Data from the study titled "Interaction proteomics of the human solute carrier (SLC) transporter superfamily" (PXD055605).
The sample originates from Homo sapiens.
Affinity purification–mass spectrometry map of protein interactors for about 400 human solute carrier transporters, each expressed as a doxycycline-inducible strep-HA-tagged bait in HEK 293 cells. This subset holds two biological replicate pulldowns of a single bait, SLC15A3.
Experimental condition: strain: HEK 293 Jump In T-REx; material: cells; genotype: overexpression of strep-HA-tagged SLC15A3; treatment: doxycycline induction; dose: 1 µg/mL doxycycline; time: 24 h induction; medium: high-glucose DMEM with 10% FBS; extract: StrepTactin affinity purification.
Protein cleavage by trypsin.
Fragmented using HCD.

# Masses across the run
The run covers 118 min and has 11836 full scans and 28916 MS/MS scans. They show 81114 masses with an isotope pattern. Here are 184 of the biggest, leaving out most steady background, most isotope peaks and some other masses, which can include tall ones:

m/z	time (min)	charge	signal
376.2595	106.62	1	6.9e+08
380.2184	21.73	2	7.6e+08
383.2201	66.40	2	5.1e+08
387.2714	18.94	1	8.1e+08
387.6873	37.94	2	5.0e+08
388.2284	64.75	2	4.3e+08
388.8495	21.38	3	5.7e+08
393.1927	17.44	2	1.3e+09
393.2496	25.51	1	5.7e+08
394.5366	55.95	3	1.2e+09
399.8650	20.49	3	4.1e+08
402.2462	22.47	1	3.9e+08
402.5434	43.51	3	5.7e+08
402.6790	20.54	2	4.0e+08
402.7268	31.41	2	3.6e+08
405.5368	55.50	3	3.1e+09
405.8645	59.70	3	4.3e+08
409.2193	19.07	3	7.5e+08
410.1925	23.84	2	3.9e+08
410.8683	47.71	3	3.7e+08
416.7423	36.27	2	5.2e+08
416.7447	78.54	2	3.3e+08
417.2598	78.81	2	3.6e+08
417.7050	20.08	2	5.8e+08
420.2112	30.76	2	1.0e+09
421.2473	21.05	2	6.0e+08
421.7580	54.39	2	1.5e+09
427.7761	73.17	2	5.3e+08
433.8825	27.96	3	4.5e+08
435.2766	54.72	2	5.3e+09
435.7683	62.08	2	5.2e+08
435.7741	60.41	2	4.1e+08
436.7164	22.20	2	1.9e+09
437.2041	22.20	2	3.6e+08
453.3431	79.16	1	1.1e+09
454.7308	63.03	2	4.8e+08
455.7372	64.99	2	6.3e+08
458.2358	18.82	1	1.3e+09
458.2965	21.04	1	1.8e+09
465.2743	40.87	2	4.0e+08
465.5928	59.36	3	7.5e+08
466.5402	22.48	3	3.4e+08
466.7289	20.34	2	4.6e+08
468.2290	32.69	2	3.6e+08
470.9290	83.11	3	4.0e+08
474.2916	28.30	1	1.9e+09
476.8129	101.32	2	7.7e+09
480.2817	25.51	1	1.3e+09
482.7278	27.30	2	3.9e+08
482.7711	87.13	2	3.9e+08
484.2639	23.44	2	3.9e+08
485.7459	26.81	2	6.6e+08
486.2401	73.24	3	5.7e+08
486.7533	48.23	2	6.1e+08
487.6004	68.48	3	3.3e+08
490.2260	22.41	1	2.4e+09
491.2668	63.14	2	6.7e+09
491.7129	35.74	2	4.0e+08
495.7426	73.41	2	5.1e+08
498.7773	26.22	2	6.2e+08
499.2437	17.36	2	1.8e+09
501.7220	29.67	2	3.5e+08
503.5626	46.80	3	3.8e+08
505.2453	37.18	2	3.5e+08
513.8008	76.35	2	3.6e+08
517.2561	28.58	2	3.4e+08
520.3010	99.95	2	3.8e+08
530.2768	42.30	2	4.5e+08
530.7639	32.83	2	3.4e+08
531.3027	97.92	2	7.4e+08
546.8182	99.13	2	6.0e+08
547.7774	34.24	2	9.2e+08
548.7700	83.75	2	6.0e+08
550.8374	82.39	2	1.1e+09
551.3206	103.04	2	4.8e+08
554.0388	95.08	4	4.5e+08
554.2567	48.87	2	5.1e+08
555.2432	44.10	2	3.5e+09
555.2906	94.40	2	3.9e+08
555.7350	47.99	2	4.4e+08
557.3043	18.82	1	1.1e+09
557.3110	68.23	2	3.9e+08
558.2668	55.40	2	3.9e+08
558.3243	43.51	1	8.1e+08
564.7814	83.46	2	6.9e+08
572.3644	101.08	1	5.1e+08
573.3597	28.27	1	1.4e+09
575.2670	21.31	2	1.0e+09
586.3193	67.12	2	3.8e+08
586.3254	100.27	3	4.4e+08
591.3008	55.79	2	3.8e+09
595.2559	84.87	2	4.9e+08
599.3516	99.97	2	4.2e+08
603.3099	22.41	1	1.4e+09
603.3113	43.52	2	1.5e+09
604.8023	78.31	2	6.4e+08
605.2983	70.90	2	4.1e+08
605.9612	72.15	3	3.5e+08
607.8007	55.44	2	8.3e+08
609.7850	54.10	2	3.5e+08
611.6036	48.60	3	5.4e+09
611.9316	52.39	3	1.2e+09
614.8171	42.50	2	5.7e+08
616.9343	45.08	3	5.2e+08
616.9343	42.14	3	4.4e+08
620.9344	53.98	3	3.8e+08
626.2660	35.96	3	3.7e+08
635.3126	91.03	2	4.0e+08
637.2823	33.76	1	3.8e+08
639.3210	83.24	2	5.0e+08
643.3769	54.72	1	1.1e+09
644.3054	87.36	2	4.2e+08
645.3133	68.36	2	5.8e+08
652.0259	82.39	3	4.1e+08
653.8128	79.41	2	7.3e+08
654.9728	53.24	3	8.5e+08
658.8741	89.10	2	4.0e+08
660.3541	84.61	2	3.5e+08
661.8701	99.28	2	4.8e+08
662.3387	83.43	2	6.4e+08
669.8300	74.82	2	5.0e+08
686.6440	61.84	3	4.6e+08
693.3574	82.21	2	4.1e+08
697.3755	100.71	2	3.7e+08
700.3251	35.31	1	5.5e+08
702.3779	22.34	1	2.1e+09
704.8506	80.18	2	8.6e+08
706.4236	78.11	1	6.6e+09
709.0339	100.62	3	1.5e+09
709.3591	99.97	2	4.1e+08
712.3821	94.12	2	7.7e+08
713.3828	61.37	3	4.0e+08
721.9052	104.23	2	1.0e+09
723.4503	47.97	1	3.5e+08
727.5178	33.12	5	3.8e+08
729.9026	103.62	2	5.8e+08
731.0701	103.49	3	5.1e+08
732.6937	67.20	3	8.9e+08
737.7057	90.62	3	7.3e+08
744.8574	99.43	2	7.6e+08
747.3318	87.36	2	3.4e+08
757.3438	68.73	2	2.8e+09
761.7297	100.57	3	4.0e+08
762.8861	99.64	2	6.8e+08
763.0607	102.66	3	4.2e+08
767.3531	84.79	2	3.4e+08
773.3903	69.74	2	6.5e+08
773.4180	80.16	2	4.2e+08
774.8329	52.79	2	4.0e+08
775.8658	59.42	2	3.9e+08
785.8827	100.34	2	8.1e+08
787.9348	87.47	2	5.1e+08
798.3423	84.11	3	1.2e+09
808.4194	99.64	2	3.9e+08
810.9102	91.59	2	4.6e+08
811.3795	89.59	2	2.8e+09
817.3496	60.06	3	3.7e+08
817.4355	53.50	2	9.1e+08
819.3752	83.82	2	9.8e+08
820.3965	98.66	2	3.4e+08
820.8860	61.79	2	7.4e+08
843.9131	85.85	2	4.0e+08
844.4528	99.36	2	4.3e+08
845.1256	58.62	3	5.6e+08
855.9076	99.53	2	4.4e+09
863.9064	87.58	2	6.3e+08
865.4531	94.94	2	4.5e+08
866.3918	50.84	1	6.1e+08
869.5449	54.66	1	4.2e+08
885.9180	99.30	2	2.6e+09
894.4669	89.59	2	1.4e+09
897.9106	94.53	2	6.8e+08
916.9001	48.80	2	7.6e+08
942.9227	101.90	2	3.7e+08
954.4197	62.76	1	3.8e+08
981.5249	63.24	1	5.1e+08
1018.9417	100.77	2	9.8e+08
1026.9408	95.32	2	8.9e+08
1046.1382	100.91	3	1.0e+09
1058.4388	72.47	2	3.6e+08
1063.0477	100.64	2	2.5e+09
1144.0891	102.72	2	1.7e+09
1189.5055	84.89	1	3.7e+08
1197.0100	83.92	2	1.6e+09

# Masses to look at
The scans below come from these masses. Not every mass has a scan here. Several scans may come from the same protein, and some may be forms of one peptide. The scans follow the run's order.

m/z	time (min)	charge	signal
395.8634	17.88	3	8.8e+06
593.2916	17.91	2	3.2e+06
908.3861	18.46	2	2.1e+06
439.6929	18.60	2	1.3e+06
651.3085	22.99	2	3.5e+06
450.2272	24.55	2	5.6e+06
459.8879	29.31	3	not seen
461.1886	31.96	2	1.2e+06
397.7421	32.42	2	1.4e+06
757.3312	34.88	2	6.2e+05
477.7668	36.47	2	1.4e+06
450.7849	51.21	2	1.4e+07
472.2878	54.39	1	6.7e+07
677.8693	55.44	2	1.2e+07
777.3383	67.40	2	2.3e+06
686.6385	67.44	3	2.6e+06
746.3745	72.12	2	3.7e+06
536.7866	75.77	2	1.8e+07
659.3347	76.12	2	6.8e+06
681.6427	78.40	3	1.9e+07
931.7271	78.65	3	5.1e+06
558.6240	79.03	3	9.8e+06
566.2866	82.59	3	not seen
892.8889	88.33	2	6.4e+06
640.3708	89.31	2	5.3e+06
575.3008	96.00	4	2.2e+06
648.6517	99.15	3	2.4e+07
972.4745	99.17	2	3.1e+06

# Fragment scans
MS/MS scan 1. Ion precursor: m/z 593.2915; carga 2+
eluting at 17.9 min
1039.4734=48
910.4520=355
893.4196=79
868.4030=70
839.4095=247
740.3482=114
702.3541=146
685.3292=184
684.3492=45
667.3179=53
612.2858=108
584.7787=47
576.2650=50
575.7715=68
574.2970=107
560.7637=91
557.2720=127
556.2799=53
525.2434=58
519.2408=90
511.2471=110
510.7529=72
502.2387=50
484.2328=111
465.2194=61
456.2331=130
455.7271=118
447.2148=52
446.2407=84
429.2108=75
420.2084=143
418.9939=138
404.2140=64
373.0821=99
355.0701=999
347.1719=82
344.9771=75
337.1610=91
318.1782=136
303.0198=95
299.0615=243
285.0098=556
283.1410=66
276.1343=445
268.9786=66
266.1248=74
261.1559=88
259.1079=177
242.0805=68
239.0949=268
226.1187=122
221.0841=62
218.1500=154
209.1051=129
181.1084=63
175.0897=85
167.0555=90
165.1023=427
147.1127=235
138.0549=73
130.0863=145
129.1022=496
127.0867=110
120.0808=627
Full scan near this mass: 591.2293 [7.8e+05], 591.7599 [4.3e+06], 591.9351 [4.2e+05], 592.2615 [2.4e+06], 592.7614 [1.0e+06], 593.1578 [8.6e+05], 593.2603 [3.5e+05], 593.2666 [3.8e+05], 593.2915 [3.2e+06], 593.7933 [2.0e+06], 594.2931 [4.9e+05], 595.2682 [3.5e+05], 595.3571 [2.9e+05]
Fragment ions:
y1 +K: 147.1127
y2 +N: 261.1559
y3 +G: 318.1782
y4 +Q: 446.2407
y5 +Q: 574.2970
y6 +Q: 702.3541
y7 +H: 839.4095
y7++: 420.2084
y8 +A: 910.4520
y8++: 455.7271
b2 +FQ: 276.1343
b3 +A: 347.1719
b4 +H: 484.2328
b5 +Q: 612.2858
b6 +Q: 740.3482
b7 +Q: 868.4030
b9 +GN: 1039.4734
y1-H2O: 129.1022
y1-NH3: 130.0863
y4-NH3: 429.2108
y5-NH3: 557.2720
y6-NH3: 685.3292
y8-NH3: 893.4196
y8-NH3++: 447.2148
y9-NH3++: 511.2471
b2-NH3: 259.1079
a4: 456.2331
prec-NH3++: 584.7787
internal-AH-CO: 181.1084
internal-AH: 209.1051
internal-HQ: 266.1248
internal-QAH: 337.1610
internal-QAHQ: 465.2194
immonium F: 120.0808
Best hit: FQAHQQQGNK
P(correct): 0.99
Protein: Guanine nucleotide-exchange factor SEC12 (PREB, Q9HCU5)

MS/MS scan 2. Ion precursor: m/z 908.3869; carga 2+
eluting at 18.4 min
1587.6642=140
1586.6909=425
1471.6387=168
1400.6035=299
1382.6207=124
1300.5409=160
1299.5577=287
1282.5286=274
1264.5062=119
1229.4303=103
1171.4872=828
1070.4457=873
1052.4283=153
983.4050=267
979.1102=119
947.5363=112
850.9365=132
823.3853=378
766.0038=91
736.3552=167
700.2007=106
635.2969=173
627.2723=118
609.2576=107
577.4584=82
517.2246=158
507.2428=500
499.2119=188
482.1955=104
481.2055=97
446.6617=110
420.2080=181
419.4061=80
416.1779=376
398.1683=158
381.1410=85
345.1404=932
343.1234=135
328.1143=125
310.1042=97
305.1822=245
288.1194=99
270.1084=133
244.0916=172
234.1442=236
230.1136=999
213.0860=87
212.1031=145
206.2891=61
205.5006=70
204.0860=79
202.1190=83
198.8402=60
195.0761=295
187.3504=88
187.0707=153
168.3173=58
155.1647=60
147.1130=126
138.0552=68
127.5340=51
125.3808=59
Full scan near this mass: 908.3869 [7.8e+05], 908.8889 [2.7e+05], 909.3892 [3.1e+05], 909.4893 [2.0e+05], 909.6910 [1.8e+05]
Fragment ions:
y1 +K: 147.1130
y2 +S: 234.1442
y3 +A: 305.1822
y4 +D: 420.2080
y5 +S: 507.2428
y6 +Q: 635.2969
y7 +T: 736.3552
y8 +S: 823.3853
y9 +C(cam): 983.4050
y10 +S: 1070.4457
y11 +T: 1171.4872
y12 +Q: 1299.5577
y13 +T: 1400.6035
y14 +A: 1471.6387
b2 +TQ: 230.1136
b3 +D: 345.1404
b4 +A: 416.1779
b5 +T: 517.2246
y10-H2O: 1052.4283
y12-NH3: 1282.5286
b2-H2O: 212.1031
b2-NH3: 213.0860
b3-NH3: 328.1143
b4-H2O: 398.1683
b5-H2O: 499.2119
b6-H2O: 627.2723
a2: 202.1190
internal-DA: 187.0707
internal-QD: 244.0916
internal-DAT-H2O: 270.1084
internal-DAT: 288.1194
Best hit: TQDATQTSC(cam)STQSDASK
P(correct): 0.99
Protein: Prostaglandin E2 receptor EP2 subtype (PTGER2, P43116)

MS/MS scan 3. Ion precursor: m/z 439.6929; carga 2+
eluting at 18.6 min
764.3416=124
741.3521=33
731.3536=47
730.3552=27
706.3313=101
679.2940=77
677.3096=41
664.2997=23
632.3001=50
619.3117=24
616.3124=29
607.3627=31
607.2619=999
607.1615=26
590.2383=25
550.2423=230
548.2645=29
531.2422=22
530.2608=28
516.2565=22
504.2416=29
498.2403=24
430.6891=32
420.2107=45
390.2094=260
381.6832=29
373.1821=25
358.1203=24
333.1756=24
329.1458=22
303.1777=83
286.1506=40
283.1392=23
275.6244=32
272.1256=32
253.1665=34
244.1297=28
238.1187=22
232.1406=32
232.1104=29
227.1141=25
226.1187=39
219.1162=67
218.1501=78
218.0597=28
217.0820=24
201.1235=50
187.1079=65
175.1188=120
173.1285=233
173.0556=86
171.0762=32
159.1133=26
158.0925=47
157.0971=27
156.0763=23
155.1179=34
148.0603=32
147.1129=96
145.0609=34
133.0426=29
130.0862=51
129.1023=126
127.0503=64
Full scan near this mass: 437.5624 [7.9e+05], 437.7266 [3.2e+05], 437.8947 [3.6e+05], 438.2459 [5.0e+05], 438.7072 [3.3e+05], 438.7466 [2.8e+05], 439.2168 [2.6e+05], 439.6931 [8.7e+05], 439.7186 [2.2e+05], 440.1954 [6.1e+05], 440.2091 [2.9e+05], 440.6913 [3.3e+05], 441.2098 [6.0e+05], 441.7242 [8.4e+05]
Fragment ions:
y1 +R: 175.1188
y2 +G: 232.1406
y3 +A: 303.1777
y4 +S: 390.2094
y5 +C(cam): 550.2423
y5++: 275.6244
y6 +G: 607.2619
y7 +V: 706.3313
b2 +GD: 173.0556
b3 +V: 272.1256
b4 +G: 329.1458
y1-NH3: 158.0925
y3-NH3: 286.1506
y4-NH3: 373.1821
y6-NH3: 590.2383
a2: 145.0609
a3: 244.1297
prec-H2O++: 430.6891
internal-VG-CO: 129.1023
internal-VG: 157.0971
internal-GC(cam): 218.0597
immonium C(cam): 133.0426
Best hit: GDVGC(cam)SAGR
P(correct): 0.99
Protein: Prostaglandin E2 receptor EP2 subtype (PTGER2, P43116)
Probable second peptide in the scan: ISEQSDAK/2 at m/z 439.22, with y1 147.1129, b2 201.1235, y2 218.1501, y3 333.1756, y4 420.2107, y5 548.2645, y6 677.3096, y7 764.3416

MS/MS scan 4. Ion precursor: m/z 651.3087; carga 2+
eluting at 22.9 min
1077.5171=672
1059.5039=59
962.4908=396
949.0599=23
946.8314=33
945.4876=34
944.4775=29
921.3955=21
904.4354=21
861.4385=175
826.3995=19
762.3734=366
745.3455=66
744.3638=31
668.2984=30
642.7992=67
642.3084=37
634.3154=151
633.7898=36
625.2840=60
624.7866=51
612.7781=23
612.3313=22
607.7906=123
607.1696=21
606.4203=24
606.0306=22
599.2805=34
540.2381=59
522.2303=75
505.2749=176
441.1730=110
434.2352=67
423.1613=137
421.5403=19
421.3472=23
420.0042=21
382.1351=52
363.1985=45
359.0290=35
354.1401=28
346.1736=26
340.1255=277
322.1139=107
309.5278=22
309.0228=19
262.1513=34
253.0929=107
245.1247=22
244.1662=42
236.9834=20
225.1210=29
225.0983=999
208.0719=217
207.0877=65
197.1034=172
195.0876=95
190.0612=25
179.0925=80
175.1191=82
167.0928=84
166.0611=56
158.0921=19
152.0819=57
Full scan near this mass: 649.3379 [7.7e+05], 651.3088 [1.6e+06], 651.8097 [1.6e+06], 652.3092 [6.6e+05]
Fragment ions:
y1 +R: 175.1191
y2 +S: 262.1513
y3 +T: 363.1985
y4 +A: 434.2352
y5 +A: 505.2749
y6 +E: 634.3154
y7 +Q: 762.3734
y8 +V: 861.4385
y9 +T: 962.4908
y10 +D: 1077.5171
y11++ +H: 607.7906
b2 +SH: 225.0983
b3 +D: 340.1255
b4 +T: 441.1730
b5 +V: 540.2381
b6 +Q: 668.2984
y1-NH3: 158.0921
y2-NH3: 245.1247
y3-NH3: 346.1736
y7-H2O: 744.3638
y7-NH3: 745.3455
y9-H2O: 944.4775
y10-H2O: 1059.5039
y11-NH3++: 599.2805
b2-H2O: 207.0877
b3-H2O: 322.1139
b4-H2O: 423.1613
b5-H2O: 522.2303
a2: 197.1034
prec-H2O++: 642.3084
prec-NH3++: 642.7992
internal-HD: 253.0929
internal-HDT: 354.1401
y9-H2O M+1: 945.4876
Best hit: SHDTVQEAATSR
P(correct): 0.99
Protein: Major facilitator superfamily domain-containing protein 9 (MFSD9, Q8NBP5)

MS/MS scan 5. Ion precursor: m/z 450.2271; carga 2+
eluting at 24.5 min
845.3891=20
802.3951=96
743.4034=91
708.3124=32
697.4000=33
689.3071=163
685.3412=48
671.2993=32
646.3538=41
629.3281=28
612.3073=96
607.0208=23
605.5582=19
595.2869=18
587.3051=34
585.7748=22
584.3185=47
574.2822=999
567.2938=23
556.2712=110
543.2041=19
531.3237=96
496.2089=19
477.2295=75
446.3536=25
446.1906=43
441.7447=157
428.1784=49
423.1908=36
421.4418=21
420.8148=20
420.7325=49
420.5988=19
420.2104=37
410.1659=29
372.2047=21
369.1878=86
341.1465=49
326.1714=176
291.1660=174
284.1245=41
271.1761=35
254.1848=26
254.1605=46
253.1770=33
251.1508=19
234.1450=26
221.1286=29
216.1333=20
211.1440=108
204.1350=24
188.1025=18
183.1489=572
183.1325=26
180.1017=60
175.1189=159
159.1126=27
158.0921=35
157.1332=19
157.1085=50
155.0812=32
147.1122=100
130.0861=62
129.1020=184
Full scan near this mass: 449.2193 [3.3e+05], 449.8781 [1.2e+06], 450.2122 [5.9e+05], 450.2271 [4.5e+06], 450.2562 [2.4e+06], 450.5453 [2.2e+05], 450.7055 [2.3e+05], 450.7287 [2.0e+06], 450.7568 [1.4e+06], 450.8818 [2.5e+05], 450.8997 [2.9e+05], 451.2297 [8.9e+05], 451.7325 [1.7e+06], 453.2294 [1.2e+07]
Fragment ions:
y1 +K: 147.1122
y2 +S: 234.1450
y3 +G: 291.1660
y4 +E: 420.2104
y5 +G: 477.2295
y6 +P: 574.2822
y7 +D: 689.3071
y8 +L: 802.3951
b2 +PL: 211.1440
b3 +D: 326.1714
y1-H2O: 129.1020
y1-NH3: 130.0861
y2-H2O: 216.1333
y6-H2O: 556.2712
y7-H2O: 671.2993
a2: 183.1489
internal-PG: 155.0812
internal-PGE: 284.1245
internal-PGEG: 341.1465
internal-PGEGS: 428.1784
Best hit: PLDPGEGSK
P(correct): 0.99
Protein: Xylosyltransferase 2 (XYLT2, Q9H1B5)

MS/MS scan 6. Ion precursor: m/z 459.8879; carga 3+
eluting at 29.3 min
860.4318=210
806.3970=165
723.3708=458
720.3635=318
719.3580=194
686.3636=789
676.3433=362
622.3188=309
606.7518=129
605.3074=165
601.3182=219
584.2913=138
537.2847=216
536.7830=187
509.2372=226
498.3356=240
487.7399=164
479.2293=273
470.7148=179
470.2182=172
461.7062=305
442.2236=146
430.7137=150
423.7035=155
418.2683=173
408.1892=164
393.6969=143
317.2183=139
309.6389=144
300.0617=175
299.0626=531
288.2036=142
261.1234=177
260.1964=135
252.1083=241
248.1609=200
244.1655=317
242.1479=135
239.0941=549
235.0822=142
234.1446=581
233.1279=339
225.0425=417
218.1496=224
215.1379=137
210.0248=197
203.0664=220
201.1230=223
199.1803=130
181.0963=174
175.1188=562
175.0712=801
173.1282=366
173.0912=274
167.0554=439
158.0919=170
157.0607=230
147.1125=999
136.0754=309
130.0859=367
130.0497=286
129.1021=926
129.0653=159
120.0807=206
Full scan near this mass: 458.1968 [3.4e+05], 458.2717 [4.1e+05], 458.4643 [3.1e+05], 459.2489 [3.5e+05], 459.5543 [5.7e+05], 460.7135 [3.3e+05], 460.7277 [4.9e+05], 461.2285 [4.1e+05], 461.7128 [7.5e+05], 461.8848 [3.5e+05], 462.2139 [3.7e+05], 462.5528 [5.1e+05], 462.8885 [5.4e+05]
Fragment ions:
y1 +K: 147.1125
y2 +T: 248.1609
y3 +C(cam): 408.1892
y4 +T: 509.2372
y5 +L: 622.3188
y6 +T: 723.3708
y7 +H: 860.4318
y7++: 430.7137
y8++ +N: 487.7399
b2 +DS: 203.0664
y1-H2O: 129.1021
y1-NH3: 130.0859
y8-NH3++: 479.2293
a2: 175.0712
Best hit: DSTVNHTLTC(cam)TK as its M+1 isotope
P(correct): 0.99
Protein: Isoform 2 of Galectin-8 (LGALS8, O00214-2)

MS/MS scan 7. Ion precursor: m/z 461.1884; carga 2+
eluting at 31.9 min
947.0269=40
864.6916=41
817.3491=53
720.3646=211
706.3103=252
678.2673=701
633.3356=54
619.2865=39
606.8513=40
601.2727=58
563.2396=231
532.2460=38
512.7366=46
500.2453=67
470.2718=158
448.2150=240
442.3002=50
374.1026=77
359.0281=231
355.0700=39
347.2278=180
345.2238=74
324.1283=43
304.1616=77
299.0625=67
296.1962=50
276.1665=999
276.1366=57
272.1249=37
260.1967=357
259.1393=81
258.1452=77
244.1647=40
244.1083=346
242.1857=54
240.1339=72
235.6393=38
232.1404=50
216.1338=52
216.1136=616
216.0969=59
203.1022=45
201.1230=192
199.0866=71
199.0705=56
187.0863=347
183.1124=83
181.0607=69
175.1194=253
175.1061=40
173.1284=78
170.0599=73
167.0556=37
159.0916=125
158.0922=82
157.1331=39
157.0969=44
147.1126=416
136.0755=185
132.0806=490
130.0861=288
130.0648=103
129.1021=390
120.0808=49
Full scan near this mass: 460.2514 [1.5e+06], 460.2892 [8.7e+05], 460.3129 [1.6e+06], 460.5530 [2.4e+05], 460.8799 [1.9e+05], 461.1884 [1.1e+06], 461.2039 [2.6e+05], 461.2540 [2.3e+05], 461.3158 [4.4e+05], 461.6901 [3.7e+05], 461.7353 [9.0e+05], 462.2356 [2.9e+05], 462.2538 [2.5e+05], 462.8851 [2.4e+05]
Fragment ions:
y1 +R: 175.1194
y2 +T: 276.1665
y4 +GD: 448.2150
y5 +D: 563.2396
y6 +D: 678.2673
b2 +GW: 244.1083
y1-NH3: 158.0922
y2-NH3: 259.1393
y4-NH3++: 216.0969
a2: 216.1136
immonium W: 159.0916
Best hit: GWDDGDTR
P(correct): 0.99
Protein: Testis-expressed protein 264 (TEX264, Q9Y6I9)

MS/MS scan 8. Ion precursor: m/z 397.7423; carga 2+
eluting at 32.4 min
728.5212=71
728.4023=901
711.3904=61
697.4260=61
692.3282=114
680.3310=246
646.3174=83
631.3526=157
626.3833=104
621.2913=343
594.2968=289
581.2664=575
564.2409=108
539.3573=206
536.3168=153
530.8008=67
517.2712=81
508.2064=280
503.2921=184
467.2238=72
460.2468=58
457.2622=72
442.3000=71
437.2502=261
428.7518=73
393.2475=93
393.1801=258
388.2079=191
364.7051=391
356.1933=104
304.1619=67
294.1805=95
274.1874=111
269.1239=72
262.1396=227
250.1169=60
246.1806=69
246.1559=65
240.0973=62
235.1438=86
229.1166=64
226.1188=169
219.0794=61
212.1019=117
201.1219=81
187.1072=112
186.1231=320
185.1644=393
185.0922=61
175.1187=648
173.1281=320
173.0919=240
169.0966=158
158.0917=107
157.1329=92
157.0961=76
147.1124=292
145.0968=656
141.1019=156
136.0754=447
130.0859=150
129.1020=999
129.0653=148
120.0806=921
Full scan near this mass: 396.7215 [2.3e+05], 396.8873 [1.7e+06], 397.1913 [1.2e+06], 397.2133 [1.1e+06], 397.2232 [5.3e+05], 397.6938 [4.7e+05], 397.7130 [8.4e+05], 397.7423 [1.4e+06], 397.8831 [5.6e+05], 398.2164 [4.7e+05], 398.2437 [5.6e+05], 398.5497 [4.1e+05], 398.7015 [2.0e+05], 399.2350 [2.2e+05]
Fragment ions:
y1 +K: 147.1124
y2 +V: 246.1806
y4 +PV: 442.3000
y5 +P: 539.3573
y6 +S: 626.3833
y7 +A: 697.4260
b2 +PA: 169.0966
y1-H2O: 129.1020
y1-NH3: 130.0859
a2: 141.1019
Best hit: PASPPVVK
P(correct): 0.90
Protein: Sphingosine-1-phosphate phosphatase 1 (SGPP1, Q9BX95)

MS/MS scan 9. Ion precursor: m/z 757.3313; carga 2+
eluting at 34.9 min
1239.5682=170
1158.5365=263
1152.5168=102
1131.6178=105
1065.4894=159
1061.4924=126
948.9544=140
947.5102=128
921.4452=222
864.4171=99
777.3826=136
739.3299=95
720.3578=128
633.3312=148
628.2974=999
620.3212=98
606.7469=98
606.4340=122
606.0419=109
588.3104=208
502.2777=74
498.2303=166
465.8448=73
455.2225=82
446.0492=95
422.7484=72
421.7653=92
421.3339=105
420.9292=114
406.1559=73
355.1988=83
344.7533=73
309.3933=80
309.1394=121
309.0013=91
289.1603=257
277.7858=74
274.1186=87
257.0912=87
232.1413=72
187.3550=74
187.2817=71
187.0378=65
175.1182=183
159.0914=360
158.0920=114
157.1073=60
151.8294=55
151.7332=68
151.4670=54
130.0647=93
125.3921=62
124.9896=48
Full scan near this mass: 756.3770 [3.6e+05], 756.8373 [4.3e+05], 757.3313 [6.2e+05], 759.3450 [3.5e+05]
Fragment ions:
y1 +R: 175.1182
y2 +G: 232.1413
y7: 633.3312
y8 +S: 720.3578
y9 +G: 777.3826
y10 +S: 864.4171
y11 +G: 921.4452
y13 +GS: 1065.4894
y14 +S: 1152.5168
y15 +S: 1239.5682
b2 +WS: 274.1186
y1-H2O: 157.1073
y1-NH3: 158.0920
immonium W: 159.0914
Best hit: WSSSGSGSGSGSGSLGR as its M+1 isotope
P(correct): 0.90
Protein: Palmitoyltransferase ZDHHC18 (ZDHHC18, Q9NUE0)

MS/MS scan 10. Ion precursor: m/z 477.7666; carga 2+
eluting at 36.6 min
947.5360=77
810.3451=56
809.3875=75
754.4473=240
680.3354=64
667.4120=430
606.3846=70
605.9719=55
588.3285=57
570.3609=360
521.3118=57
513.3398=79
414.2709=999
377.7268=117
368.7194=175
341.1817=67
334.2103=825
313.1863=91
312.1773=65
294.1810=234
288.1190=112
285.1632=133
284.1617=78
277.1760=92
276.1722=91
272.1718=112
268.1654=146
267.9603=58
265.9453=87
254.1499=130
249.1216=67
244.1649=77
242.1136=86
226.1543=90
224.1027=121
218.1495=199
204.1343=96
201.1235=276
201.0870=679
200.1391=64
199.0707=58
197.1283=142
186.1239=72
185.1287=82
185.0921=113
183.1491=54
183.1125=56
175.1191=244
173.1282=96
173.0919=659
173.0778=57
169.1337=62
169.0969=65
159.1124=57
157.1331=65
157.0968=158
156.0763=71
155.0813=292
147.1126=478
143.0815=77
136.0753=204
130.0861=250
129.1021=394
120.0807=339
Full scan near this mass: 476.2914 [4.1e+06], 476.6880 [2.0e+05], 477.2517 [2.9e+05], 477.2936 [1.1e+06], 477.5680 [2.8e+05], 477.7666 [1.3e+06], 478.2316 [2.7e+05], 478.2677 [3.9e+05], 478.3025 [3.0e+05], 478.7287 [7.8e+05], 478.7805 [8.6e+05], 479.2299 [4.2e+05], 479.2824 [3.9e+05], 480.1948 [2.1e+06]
Fragment ions:
y1 +K: 147.1126
y2 +A: 218.1495
y4 +PV: 414.2709
y5 +V: 513.3398
y6 +G: 570.3609
y7 +P: 667.4120
y7++: 334.2103
y8 +S: 754.4473
y8++: 377.7268
b2 +AE: 201.0870
b3 +S: 288.1190
y1-H2O: 129.1021
y1-NH3: 130.0861
y2-H2O: 200.1391
y2-NH3: 201.1235
y8-H2O++: 368.7194
a2: 173.0919
internal-PG: 155.0813
internal-GV: 157.0968
internal-VP-CO: 169.1337
internal-SP: 185.0921
internal-VP: 197.1283
internal-SPG-H2O: 224.1027
internal-SPG: 242.1136
internal-PGV: 254.1499
internal-PVA: 268.1654
internal-SPGV: 341.1817
internal-PGVPVA: 521.3118
Best hit: AESPGVPVAK
P(correct): 0.99
Protein: Xylosyltransferase 2 (XYLT2, Q9H1B5)

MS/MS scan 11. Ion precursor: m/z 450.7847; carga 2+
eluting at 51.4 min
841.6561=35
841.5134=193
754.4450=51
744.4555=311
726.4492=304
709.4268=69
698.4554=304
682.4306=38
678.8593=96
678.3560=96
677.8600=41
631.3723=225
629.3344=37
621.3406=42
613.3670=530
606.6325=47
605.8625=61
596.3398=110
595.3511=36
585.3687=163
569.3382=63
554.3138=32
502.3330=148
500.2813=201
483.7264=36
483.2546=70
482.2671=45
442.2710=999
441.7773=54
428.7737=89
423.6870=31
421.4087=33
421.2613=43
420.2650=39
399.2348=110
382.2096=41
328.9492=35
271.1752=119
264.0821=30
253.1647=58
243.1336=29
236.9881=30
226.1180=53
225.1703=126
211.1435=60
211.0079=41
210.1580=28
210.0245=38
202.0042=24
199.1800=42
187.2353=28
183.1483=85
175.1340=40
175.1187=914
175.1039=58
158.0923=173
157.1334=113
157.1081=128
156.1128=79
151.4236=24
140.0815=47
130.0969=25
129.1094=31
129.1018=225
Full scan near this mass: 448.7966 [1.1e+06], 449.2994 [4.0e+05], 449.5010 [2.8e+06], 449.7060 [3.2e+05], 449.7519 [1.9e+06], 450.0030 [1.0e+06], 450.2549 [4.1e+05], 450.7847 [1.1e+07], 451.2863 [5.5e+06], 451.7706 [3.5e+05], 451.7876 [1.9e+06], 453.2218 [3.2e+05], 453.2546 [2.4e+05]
Fragment ions: -
Best hit: not identified

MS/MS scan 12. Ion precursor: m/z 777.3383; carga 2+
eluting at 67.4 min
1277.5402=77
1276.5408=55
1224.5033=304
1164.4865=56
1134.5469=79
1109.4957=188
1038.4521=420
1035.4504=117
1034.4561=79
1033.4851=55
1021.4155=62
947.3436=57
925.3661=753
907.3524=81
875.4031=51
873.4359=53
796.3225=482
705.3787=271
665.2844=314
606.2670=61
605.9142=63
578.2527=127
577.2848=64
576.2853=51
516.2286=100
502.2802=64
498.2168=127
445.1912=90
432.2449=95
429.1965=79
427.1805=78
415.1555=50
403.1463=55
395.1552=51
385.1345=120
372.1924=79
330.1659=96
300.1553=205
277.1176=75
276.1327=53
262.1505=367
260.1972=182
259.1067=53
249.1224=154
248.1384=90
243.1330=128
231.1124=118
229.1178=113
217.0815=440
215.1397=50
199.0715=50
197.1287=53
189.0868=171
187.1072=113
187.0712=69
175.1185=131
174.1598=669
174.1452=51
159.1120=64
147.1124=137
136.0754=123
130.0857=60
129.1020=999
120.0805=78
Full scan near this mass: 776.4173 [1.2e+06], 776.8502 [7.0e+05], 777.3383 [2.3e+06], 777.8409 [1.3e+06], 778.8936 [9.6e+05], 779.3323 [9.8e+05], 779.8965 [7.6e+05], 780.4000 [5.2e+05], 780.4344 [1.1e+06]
Fragment ions:
y1 +R: 175.1185
y2 +S: 262.1505
y5 +SND: 578.2527
y6 +S: 665.2844
y7 +M: 796.3225
y8 +E: 925.3661
y9 +L: 1038.4521
y10 +A: 1109.4957
y11 +D: 1224.5033
b2 +SE: 217.0815
b3 +I: 330.1659
b4 +D: 445.1912
b5 +A: 516.2286
y8-H2O: 907.3524
y9-NH3: 1021.4155
b2-H2O: 199.0715
b4-H2O: 427.1805
b5-H2O: 498.2168
a2: 189.0868
internal-DA: 187.0712
internal-EI-CO: 215.1397
internal-ID: 229.1178
internal-EI: 243.1330
internal-IDA: 300.1553
internal-EIDA: 429.1965
Best hit: SEIDALEMSSNDSR
P(correct): 0.99
Protein: ATP-dependent translocase ABCB1 (ABCB1, P08183)

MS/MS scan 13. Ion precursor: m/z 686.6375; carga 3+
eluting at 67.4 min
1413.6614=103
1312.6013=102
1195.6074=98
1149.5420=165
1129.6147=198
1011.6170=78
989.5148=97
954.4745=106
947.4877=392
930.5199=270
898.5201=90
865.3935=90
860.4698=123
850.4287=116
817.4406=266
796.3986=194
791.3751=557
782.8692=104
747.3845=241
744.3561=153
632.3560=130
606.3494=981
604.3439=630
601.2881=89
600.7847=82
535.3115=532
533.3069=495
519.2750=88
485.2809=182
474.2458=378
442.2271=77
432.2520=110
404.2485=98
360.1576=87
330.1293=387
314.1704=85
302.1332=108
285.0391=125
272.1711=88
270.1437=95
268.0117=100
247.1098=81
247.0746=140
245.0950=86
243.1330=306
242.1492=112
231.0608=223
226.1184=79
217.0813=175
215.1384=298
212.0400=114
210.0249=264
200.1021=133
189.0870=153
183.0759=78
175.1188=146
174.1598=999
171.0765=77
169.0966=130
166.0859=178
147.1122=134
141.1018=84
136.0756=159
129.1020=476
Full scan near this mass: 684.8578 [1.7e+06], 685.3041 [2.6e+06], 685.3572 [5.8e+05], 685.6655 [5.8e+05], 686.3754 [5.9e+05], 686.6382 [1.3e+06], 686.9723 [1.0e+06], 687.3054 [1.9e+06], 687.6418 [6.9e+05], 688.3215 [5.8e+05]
Fragment ions:
y1 +K: 147.1122
y3 +KE: 404.2485
y4 +D: 519.2750
y5 +L: 632.3560
y6 +D: 747.3845
y7 +I: 860.4698
y8 +E: 989.5148
y9 +C(cam): 1149.5420
y10 +Y: 1312.6013
y11 +T: 1413.6614
y13++ +PA: 791.3751
b2 +DD: 231.0608
b3 +V: 330.1293
y1-H2O: 129.1020
y13-NH3++: 782.8692
a3: 302.1332
internal-PAT: 270.1437
immonium Y: 136.0756
Best hit: DDVM(ox)PATYC(cam)EIDLDKEK
P(correct): 0.99
Protein: Transmembrane 9 superfamily member 3 (TM9SF3, Q9HD45)

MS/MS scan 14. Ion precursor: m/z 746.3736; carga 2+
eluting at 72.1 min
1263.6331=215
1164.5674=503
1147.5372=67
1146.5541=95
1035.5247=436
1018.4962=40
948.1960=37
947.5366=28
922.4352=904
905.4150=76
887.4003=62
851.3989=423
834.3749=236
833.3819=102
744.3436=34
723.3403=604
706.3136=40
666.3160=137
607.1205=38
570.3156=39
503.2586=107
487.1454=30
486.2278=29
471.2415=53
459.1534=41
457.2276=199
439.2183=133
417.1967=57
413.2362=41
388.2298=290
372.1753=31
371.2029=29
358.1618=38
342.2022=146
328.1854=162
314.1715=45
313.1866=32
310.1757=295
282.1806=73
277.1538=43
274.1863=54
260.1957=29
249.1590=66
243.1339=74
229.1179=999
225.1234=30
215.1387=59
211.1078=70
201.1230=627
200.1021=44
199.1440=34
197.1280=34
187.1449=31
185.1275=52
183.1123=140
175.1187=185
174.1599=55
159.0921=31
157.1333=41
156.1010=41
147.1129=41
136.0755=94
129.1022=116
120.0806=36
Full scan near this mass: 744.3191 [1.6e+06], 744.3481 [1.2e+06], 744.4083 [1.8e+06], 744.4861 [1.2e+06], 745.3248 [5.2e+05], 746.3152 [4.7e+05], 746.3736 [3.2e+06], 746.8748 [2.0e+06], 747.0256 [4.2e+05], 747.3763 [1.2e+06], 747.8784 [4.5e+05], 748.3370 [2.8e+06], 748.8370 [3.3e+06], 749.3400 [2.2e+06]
Fragment ions:
y1 +R: 175.1187
y2 +V: 274.1863
y3 +N: 388.2298
y4 +D: 503.2586
y5 +Y: 666.3160
y6 +G: 723.3403
y7 +Q: 851.3989
y8 +A: 922.4352
y9 +L: 1035.5247
y10 +E: 1164.5674
y11 +V: 1263.6331
b2 +EV: 229.1179
b3 +V: 328.1854
b4 +E: 457.2276
b5 +L: 570.3156
y3-NH3: 371.2029
y4-NH3: 486.2278
y6-NH3: 706.3136
y7-H2O: 833.3819
y7-NH3: 834.3749
y7-H2O++: 417.1967
y8-NH3: 905.4150
y9-NH3: 1018.4962
y10-H2O: 1146.5541
y10-NH3: 1147.5372
b2-H2O: 211.1078
b3-H2O: 310.1757
b4-H2O: 439.2183
a2: 201.1230
internal-LA-CO: 157.1333
internal-LA: 185.1275
internal-VV: 199.1440
internal-AQ: 200.1021
internal-EL-CO: 215.1387
internal-EL-H2O: 225.1234
internal-EL: 243.1339
internal-LAQ: 313.1866
internal-ELA: 314.1715
internal-VEL: 342.2022
internal-VELA: 413.2362
immonium Y: 136.0755
Best hit: EVVELAQGYDNVR
P(correct): 0.99
Protein: Xylosyltransferase 2 (XYLT2, Q9H1B5)

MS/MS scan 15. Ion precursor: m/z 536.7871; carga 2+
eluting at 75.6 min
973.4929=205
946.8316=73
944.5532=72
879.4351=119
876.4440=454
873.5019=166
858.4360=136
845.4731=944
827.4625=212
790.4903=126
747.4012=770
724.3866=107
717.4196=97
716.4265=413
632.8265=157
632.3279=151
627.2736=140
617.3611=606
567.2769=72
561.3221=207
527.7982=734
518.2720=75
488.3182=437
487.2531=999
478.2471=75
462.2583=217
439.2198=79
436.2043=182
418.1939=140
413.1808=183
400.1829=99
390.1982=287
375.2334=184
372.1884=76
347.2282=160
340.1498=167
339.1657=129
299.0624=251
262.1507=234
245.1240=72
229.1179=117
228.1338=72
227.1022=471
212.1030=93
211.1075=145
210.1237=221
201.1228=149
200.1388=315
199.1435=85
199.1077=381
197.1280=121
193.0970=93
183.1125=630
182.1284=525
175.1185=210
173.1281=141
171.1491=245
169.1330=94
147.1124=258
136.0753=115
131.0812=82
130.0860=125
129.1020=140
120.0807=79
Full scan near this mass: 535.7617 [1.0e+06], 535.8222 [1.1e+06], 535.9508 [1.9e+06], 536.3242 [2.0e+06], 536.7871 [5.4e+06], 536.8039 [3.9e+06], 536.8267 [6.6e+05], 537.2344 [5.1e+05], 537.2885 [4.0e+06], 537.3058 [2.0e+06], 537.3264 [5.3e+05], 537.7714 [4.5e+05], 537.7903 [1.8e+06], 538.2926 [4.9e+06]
Fragment ions:
y1 +K: 147.1124
y3 +TV: 347.2282
y4 +D: 462.2583
y5 +V: 561.3221
y6 +W: 747.4012
y7 +E: 876.4440
y8 +P: 973.4929
y8++: 487.2531
b2 +VP: 197.1280
y1-H2O: 129.1020
y1-NH3: 130.0860
y7-H2O: 858.4360
y8-H2O++: 478.2471
a2: 169.1330
internal-PEW: 413.1808
internal-PEWVD: 627.2736
Best hit: VPEWVDTVK
P(correct): 0.99
Protein: Small ribosomal subunit protein eS19 (RPS19, P39019)
Probable second peptide in the scan: QVEVELLSR/2 at m/z 536.80, with y1 175.1185, b2 228.1338, y2 262.1507, y3 375.2334, y4 488.3182, y5 617.3611, y6 716.4265, y7 845.4731

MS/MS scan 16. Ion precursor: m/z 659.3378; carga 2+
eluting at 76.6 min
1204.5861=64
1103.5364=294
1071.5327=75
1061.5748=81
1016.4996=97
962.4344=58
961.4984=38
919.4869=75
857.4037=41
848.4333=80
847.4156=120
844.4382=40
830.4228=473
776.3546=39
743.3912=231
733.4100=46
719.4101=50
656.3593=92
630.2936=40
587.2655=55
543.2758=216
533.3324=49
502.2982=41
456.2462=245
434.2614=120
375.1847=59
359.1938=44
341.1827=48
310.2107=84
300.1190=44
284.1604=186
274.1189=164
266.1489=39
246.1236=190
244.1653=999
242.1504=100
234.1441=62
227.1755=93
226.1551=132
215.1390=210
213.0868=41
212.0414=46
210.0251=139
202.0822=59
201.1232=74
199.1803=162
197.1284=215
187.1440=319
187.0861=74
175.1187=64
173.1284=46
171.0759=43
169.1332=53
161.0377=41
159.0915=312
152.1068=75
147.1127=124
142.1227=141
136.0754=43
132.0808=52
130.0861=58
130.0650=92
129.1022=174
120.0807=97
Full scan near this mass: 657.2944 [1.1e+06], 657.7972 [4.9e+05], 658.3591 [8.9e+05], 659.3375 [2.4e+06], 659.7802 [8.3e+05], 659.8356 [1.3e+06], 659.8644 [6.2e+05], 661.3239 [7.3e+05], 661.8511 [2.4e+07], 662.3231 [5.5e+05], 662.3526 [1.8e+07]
Fragment ions:
y1 +K: 147.1127
y2 +P: 244.1653
y3 +D: 359.1938
y4 +P: 456.2462
y5 +S: 543.2758
y6 +L: 656.3593
y7 +S: 743.3912
y8 +S: 830.4228
y9 +W: 1016.4996
y10 +S: 1103.5364
y11 +T: 1204.5861
b2 +LT: 215.1390
y1-H2O: 129.1022
y1-NH3: 130.0861
y2-H2O: 226.1551
y3-H2O: 341.1827
b2-H2O: 197.1284
b3-H2O: 284.1604
a2: 187.1440
internal-SL-CO: 173.1284
internal-SL: 201.1232
internal-PD: 213.0868
internal-SW-CO: 246.1236
internal-SW: 274.1189
internal-SPD: 300.1190
internal-SSLS: 375.1847
immonium W: 159.0915
Best hit: LTSWSSLSPDPK
P(correct): 0.99
Protein: Xylosyltransferase 2 (XYLT2, Q9H1B5)

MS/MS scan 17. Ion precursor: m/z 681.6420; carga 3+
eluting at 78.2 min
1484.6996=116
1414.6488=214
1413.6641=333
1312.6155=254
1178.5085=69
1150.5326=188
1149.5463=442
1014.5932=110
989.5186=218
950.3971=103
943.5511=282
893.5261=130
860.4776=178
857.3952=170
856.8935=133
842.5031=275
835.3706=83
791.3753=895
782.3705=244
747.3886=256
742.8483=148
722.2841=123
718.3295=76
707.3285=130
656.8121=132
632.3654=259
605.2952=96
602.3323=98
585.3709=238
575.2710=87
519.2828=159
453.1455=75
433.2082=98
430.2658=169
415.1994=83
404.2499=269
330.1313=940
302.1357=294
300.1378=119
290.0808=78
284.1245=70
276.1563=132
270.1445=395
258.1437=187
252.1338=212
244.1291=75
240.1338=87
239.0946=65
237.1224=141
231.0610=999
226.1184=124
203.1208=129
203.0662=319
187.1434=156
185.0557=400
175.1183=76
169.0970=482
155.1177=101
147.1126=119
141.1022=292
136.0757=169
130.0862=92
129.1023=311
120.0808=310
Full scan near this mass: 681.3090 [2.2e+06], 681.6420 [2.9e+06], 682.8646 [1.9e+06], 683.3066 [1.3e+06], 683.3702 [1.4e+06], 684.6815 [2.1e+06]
Fragment ions:
y1 +K: 147.1126
y2 +E: 276.1563
y3 +K: 404.2499
y4 +D: 519.2828
y5 +L: 632.3654
y6 +D: 747.3886
y7 +I: 860.4776
y8 +E: 989.5186
y9 +C(cam): 1149.5463
y9++: 575.2710
y10 +Y: 1312.6155
y10++: 656.8121
y11 +T: 1413.6641
y11++: 707.3285
y12 +A: 1484.6996
y12++: 742.8483
y13++ +P: 791.3753
y14++ +M: 856.8935
b2 +DD: 231.0610
b3 +V: 330.1313
y1-H2O: 129.1023
y1-NH3: 130.0862
y2-H2O: 258.1437
y13-H2O++: 782.3705
a2: 203.0662
a3: 302.1357
internal-PA-CO: 141.1022
internal-PA: 169.0970
internal-DK: 244.1291
internal-PAT-H2O: 252.1338
internal-PAT: 270.1445
internal-C(cam)E: 290.0808
internal-MPA: 300.1378
internal-PATY: 433.2082
internal-YC(cam)E: 453.1455
internal-PATYC(cam)E: 722.2841
immonium Y: 136.0757
y14++ M+1: 857.3952
Best hit: DDVMPATYC(cam)EIDLDKEK as its M+1 isotope
P(correct): 0.99
Protein: Transmembrane 9 superfamily member 3 (TM9SF3, Q9HD45)

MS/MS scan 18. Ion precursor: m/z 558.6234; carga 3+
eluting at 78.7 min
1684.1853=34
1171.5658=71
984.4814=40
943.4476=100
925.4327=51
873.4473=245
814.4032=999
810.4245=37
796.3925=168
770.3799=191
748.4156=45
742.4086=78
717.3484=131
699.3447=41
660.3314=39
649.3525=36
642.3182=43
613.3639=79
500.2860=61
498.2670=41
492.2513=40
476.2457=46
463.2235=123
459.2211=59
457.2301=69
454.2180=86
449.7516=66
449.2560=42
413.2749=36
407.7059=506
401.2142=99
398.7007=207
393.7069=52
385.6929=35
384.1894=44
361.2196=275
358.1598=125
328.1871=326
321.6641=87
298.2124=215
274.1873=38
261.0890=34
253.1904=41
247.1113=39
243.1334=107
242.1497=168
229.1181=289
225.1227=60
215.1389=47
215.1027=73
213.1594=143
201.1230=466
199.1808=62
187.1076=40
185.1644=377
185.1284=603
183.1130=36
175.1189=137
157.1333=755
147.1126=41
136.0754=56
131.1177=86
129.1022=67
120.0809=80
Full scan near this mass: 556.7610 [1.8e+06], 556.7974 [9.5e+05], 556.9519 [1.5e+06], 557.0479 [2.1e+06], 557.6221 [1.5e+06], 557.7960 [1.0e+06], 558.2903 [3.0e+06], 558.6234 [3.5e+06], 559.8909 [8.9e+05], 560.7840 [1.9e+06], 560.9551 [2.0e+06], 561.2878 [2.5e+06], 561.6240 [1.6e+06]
Fragment ions: -
Best hit: unidentified

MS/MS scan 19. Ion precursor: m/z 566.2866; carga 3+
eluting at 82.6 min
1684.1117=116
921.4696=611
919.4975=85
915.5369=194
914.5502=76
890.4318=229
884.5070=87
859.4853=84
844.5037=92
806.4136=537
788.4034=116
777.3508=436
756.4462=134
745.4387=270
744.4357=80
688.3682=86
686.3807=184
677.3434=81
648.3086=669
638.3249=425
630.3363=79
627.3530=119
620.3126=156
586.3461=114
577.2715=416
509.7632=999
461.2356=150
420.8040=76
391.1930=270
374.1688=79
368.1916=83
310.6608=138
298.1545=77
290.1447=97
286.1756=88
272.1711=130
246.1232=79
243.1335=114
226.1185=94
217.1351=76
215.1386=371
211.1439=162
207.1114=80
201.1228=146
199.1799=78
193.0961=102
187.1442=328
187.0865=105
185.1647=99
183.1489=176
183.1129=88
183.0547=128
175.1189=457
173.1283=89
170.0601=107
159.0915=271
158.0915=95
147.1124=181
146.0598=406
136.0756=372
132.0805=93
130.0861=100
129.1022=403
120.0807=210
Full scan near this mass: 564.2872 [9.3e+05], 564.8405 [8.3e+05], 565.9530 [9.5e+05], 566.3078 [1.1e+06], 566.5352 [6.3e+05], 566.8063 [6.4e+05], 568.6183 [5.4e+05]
Fragment ions:
y1 +R: 175.1189
y2 +D: 290.1447
y3 +T: 391.1930
y4 +W: 577.2715
y5 +A: 648.3086
y6 +E: 777.3508
y7 +L: 890.4318
b6: 638.3249
b7++ +P: 368.1916
b8 +A: 806.4136
b9 +L: 919.4975
y1-NH3: 158.0915
y3-NH3: 374.1688
b6-H2O: 620.3126
b6-H2O++: 310.6608
b8-H2O: 788.4034
internal-GPA: 226.1185
immonium W: 159.0915
Best hit: HTQLTGPALEAWTDR as its M+1 isotope
P(correct): 0.99
Protein: Xylosyltransferase 2 (XYLT2, Q9H1B5)

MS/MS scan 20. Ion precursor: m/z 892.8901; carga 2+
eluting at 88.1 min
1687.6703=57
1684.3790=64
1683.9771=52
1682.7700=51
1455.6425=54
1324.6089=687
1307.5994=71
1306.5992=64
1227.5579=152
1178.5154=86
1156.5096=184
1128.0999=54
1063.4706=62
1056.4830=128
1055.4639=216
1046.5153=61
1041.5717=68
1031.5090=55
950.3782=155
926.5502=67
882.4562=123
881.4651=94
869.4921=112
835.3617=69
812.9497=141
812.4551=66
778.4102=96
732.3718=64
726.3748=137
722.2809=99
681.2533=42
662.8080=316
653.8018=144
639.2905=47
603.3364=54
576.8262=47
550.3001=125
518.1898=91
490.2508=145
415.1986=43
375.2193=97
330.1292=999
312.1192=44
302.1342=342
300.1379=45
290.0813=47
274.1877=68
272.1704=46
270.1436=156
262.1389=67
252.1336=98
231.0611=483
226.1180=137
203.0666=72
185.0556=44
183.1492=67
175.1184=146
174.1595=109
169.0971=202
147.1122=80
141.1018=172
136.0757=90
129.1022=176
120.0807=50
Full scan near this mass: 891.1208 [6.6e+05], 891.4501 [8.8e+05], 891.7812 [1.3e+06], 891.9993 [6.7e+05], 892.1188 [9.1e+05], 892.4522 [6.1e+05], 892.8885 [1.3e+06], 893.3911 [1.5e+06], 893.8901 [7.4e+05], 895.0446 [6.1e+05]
Compared with scan 13, the neutral mass is about 273.13 Da lighter. Shared peaks include that scan's b2, b3 and y1.
Fragment ions:
y1 +K: 147.1122
y2 +D: 262.1389
y3 +L: 375.2193
y4 +D: 490.2508
y5 +I: 603.3364
y6 +E: 732.3718
y8 +YC(cam): 1055.4639
y9 +T: 1156.5096
y10 +A: 1227.5579
y11 +P: 1324.6089
y11++: 662.8080
y12 +M: 1455.6425
y14++ +DV: 835.3617
b2 +DD: 231.0611
b3 +V: 330.1292
y1-H2O: 129.1022
y11-H2O: 1306.5992
y11-NH3: 1307.5994
y11-H2O++: 653.8018
b3-H2O: 312.1192
a2: 203.0666
a3: 302.1342
internal-PA-CO: 141.1018
internal-PA: 169.0971
internal-PAT-H2O: 252.1336
internal-PAT: 270.1436
internal-C(cam)E: 290.0813
internal-MPA: 300.1379
internal-C(cam)EID: 518.1898
internal-PATYC(cam)E: 722.2809
immonium Y: 136.0757
Best hit: DDVMPATYC(cam)EIDLDK
P(correct): 0.99
Protein: Transmembrane 9 superfamily member 3 (TM9SF3, Q9HD45)

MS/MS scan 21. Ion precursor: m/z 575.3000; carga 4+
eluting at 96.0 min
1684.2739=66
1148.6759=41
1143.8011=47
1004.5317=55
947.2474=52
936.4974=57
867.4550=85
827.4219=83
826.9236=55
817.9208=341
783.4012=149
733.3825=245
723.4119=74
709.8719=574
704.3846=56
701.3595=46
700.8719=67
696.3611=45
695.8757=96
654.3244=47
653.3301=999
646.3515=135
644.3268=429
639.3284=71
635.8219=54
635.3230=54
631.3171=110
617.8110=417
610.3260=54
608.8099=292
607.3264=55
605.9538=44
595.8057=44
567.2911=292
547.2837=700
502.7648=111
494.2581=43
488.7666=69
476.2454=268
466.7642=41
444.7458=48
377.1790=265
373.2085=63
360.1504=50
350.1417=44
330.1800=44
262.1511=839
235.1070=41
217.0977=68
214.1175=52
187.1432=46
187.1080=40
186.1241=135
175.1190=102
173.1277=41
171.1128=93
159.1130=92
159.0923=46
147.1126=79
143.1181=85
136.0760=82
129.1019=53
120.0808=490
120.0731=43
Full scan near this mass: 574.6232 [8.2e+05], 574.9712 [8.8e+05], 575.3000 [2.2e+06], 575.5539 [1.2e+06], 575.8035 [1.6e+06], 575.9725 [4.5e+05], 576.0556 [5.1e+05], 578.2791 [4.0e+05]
Fragment ions:
y1 +R: 175.1190
y2 +S: 262.1511
y3 +D: 377.1790
y4 +V: 476.2454
y5 +A: 547.2837
y6 +V: 646.3515
y7 +S: 733.3825
y18+++: 644.3268
b6: 610.3260
b7 +L: 723.4119
b10 +GSH: 1004.5317
b10++: 502.7648
b11++ +E: 567.2911
b12++ +T: 617.8110
b13++ +A: 653.3301
b14++ +L: 709.8719
b15++ +F: 783.4012
b16++ +S: 826.9236
y3-NH3: 360.1504
y12-NH3++: 639.3284
b10-NH3++: 494.2581
b12-H2O++: 608.8099
b14-H2O++: 700.8719
b14-NH3++: 701.3595
b16-H2O++: 817.9208
internal-LG-CO: 143.1181
internal-SV-CO: 159.1130
internal-LG: 171.1128
internal-SV: 187.1080
internal-FS-H2O: 217.0977
internal-FS: 235.1070
immonium F: 120.0808
b16++ M+1: 827.4219
Best hit: GRGPELLGSHETALFSVAVDSR
P(correct): 0.99
Protein: Guanine nucleotide-exchange factor SEC12 (PREB, Q9HCU5)

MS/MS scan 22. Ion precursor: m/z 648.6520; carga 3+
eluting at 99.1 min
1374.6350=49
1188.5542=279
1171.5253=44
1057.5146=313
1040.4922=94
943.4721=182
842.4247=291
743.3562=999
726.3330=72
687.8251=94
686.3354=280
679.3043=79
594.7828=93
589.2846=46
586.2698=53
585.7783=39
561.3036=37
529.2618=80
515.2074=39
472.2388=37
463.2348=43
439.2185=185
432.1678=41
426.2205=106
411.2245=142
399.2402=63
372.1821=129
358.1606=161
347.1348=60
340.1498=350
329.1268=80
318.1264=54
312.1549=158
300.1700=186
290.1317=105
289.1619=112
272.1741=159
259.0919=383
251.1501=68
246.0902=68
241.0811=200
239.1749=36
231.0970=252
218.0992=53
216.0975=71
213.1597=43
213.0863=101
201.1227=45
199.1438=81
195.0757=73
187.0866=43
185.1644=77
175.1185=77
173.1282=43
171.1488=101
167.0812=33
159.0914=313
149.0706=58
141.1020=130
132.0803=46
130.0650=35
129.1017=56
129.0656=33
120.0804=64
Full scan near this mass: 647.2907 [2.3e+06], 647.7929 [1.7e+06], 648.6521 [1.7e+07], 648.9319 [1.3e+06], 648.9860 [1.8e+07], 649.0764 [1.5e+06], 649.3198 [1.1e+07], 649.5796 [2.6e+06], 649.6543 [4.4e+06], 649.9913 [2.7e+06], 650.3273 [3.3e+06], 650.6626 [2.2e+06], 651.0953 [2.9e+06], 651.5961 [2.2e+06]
Fragment ions:
y1 +R: 175.1185
y2 +N: 289.1619
y3 +H: 426.2205
y4 +Y: 589.2846
y5 +P: 686.3354
y6 +G: 743.3562
y6++: 372.1821
y7 +V: 842.4247
y8 +T: 943.4721
y8++: 472.2388
y9 +N: 1057.5146
y9++: 529.2618
y10 +M: 1188.5542
y10++: 594.7828
y11 +W: 1374.6350
y11++: 687.8251
b2 +EE: 259.0919
b3 +V: 358.1606
y6-NH3: 726.3330
y8-H2O++: 463.2348
y9-NH3: 1040.4922
y10-NH3: 1171.5253
y10-H2O++: 585.7783
y10-NH3++: 586.2698
y11-NH3++: 679.3043
b2-H2O: 241.0811
b3-H2O: 340.1498
b4-H2O: 439.2185
a2: 231.0970
internal-VV-CO: 171.1488
internal-TV-CO: 173.1282
internal-VL-CO: 185.1644
internal-VV: 199.1438
internal-TV: 201.1227
internal-VL: 213.1597
internal-NT: 216.0975
internal-MN: 246.0902
internal-LW-CO: 272.1741
internal-WM-CO: 290.1317
internal-LW: 300.1700
internal-WM: 318.1264
internal-MNT-H2O: 329.1268
internal-MNT: 347.1348
internal-VLW: 399.2402
internal-WMN: 432.1678
immonium W: 159.0914
Best hit: EEVVLWMNTVGPYHNR
P(correct): 0.99
Protein: Transmembrane 9 superfamily member 3 (TM9SF3, Q9HD45)

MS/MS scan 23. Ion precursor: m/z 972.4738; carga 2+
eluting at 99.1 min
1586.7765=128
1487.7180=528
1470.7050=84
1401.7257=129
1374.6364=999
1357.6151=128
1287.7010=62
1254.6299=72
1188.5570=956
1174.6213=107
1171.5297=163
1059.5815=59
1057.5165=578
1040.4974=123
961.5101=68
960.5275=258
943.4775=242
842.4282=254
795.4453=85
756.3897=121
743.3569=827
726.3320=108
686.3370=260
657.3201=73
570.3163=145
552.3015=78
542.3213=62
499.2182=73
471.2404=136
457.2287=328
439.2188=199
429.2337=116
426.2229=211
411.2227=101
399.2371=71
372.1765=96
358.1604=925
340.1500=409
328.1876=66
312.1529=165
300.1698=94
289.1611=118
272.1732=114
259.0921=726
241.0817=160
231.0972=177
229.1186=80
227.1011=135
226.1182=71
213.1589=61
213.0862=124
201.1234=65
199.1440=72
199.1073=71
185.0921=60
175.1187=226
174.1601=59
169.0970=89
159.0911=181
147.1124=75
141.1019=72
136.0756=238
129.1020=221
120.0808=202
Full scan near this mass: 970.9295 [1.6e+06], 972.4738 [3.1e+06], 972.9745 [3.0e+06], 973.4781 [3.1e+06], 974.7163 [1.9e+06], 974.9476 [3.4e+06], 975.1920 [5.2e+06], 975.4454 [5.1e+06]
The same neutral mass as scan 22, at another charge and at about the same time. The peaks in common include scan 22's y3, y5, y6, y7, y8, y9, y10 and y11.
Fragment ions:
y1 +R: 175.1187
y2 +N: 289.1611
y3 +H: 426.2229
y5 +PY: 686.3370
y6 +G: 743.3569
y7 +V: 842.4282
y8 +T: 943.4775
y9 +N: 1057.5165
y10 +M: 1188.5570
y11 +W: 1374.6364
y12 +L: 1487.7180
y13 +V: 1586.7765
b2 +EE: 259.0921
b3 +V: 358.1604
b4 +V: 457.2287
b5 +L: 570.3163
b6 +W: 756.3897
y6-NH3: 726.3320
y9-NH3: 1040.4974
y10-NH3: 1171.5297
y11-NH3: 1357.6151
y12-NH3: 1470.7050
b2-H2O: 241.0817
b3-H2O: 340.1500
b4-H2O: 439.2188
b5-H2O: 552.3015
a2: 231.0972
a4: 429.2337
a5: 542.3213
internal-VV: 199.1440
internal-TV: 201.1234
internal-VL: 213.1589
internal-EV: 229.1186
internal-LW-CO: 272.1732
internal-LW: 300.1698
internal-EVV: 328.1876
internal-VLW: 399.2371
immonium Y: 136.0756
immonium W: 159.0911
Best hit: EEVVLWMNTVGPYHNR
P(correct): 0.99
Protein: Transmembrane 9 superfamily member 3 (TM9SF3, Q9HD45)

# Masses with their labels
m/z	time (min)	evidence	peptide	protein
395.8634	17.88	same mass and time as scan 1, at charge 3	FQAHQQQGNK	PREB
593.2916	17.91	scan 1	FQAHQQQGNK	PREB
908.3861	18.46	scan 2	TQDATQTSC(cam)STQSDASK	PTGER2
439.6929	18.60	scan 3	GDVGC(cam)SAGR	PTGER2
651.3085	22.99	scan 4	SHDTVQEAATSR	MFSD9
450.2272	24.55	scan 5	PLDPGEGSK	XYLT2
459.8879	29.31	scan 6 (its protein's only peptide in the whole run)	DSTVNHTLTC(cam)TK as its M+1 isotope	LGALS8 (rests on one peptide)
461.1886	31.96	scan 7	GWDDGDTR	TEX264
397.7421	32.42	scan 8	PASPPVVK	SGPP1
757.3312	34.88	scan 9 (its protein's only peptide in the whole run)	WSSSGSGSGSGSGSLGR as its M+1 isotope	ZDHHC18 (rests on one peptide)
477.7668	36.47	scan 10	AESPGVPVAK	XYLT2
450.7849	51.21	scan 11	unknown	-
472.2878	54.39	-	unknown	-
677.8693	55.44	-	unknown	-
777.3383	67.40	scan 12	SEIDALEMSSNDSR	ABCB1
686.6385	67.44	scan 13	DDVM(ox)PATYC(cam)EIDLDKEK	TM9SF3
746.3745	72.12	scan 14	EVVELAQGYDNVR	XYLT2
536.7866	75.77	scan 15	VPEWVDTVK	RPS19
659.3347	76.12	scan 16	LTSWSSLSPDPK	XYLT2
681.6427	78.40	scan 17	DDVMPATYC(cam)EIDLDKEK as its M+1 isotope	TM9SF3
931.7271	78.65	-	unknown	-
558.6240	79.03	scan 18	unknown	-
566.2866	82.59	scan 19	HTQLTGPALEAWTDR as its M+1 isotope	XYLT2
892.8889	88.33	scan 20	DDVMPATYC(cam)EIDLDK	TM9SF3
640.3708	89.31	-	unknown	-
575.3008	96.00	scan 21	GRGPELLGSHETALFSVAVDSR	PREB
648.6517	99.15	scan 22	EEVVLWMNTVGPYHNR	TM9SF3
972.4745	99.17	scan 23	EEVVLWMNTVGPYHNR	TM9SF3

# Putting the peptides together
- Scans 1 and 21: 2 peptides of Guanine nucleotide-exchange factor SEC12 (PREB, Q9HCU5). These scans cover residues 95-104 and 356-377 of its 417 residues.
- Scans 2 and 3: 2 peptides of Prostaglandin E2 receptor EP2 subtype (PTGER2, P43116). These scans cover residues 52-60 and 338-354 of its 358 residues.
- Scans 5, 10, 14, 16 and 19: 5 peptides of Xylosyltransferase 2 (XYLT2, Q9H1B5). These scans cover residues 54-62, 85-94, 276-288, 800-814 and 841-852 of its 865 residues.
- Scans 13, 17, 20, 22 and 23: 3 peptides of Transmembrane 9 superfamily member 3 (TM9SF3, Q9HD45). These scans cover residues 39-54 and 100-116 of its 589 residues.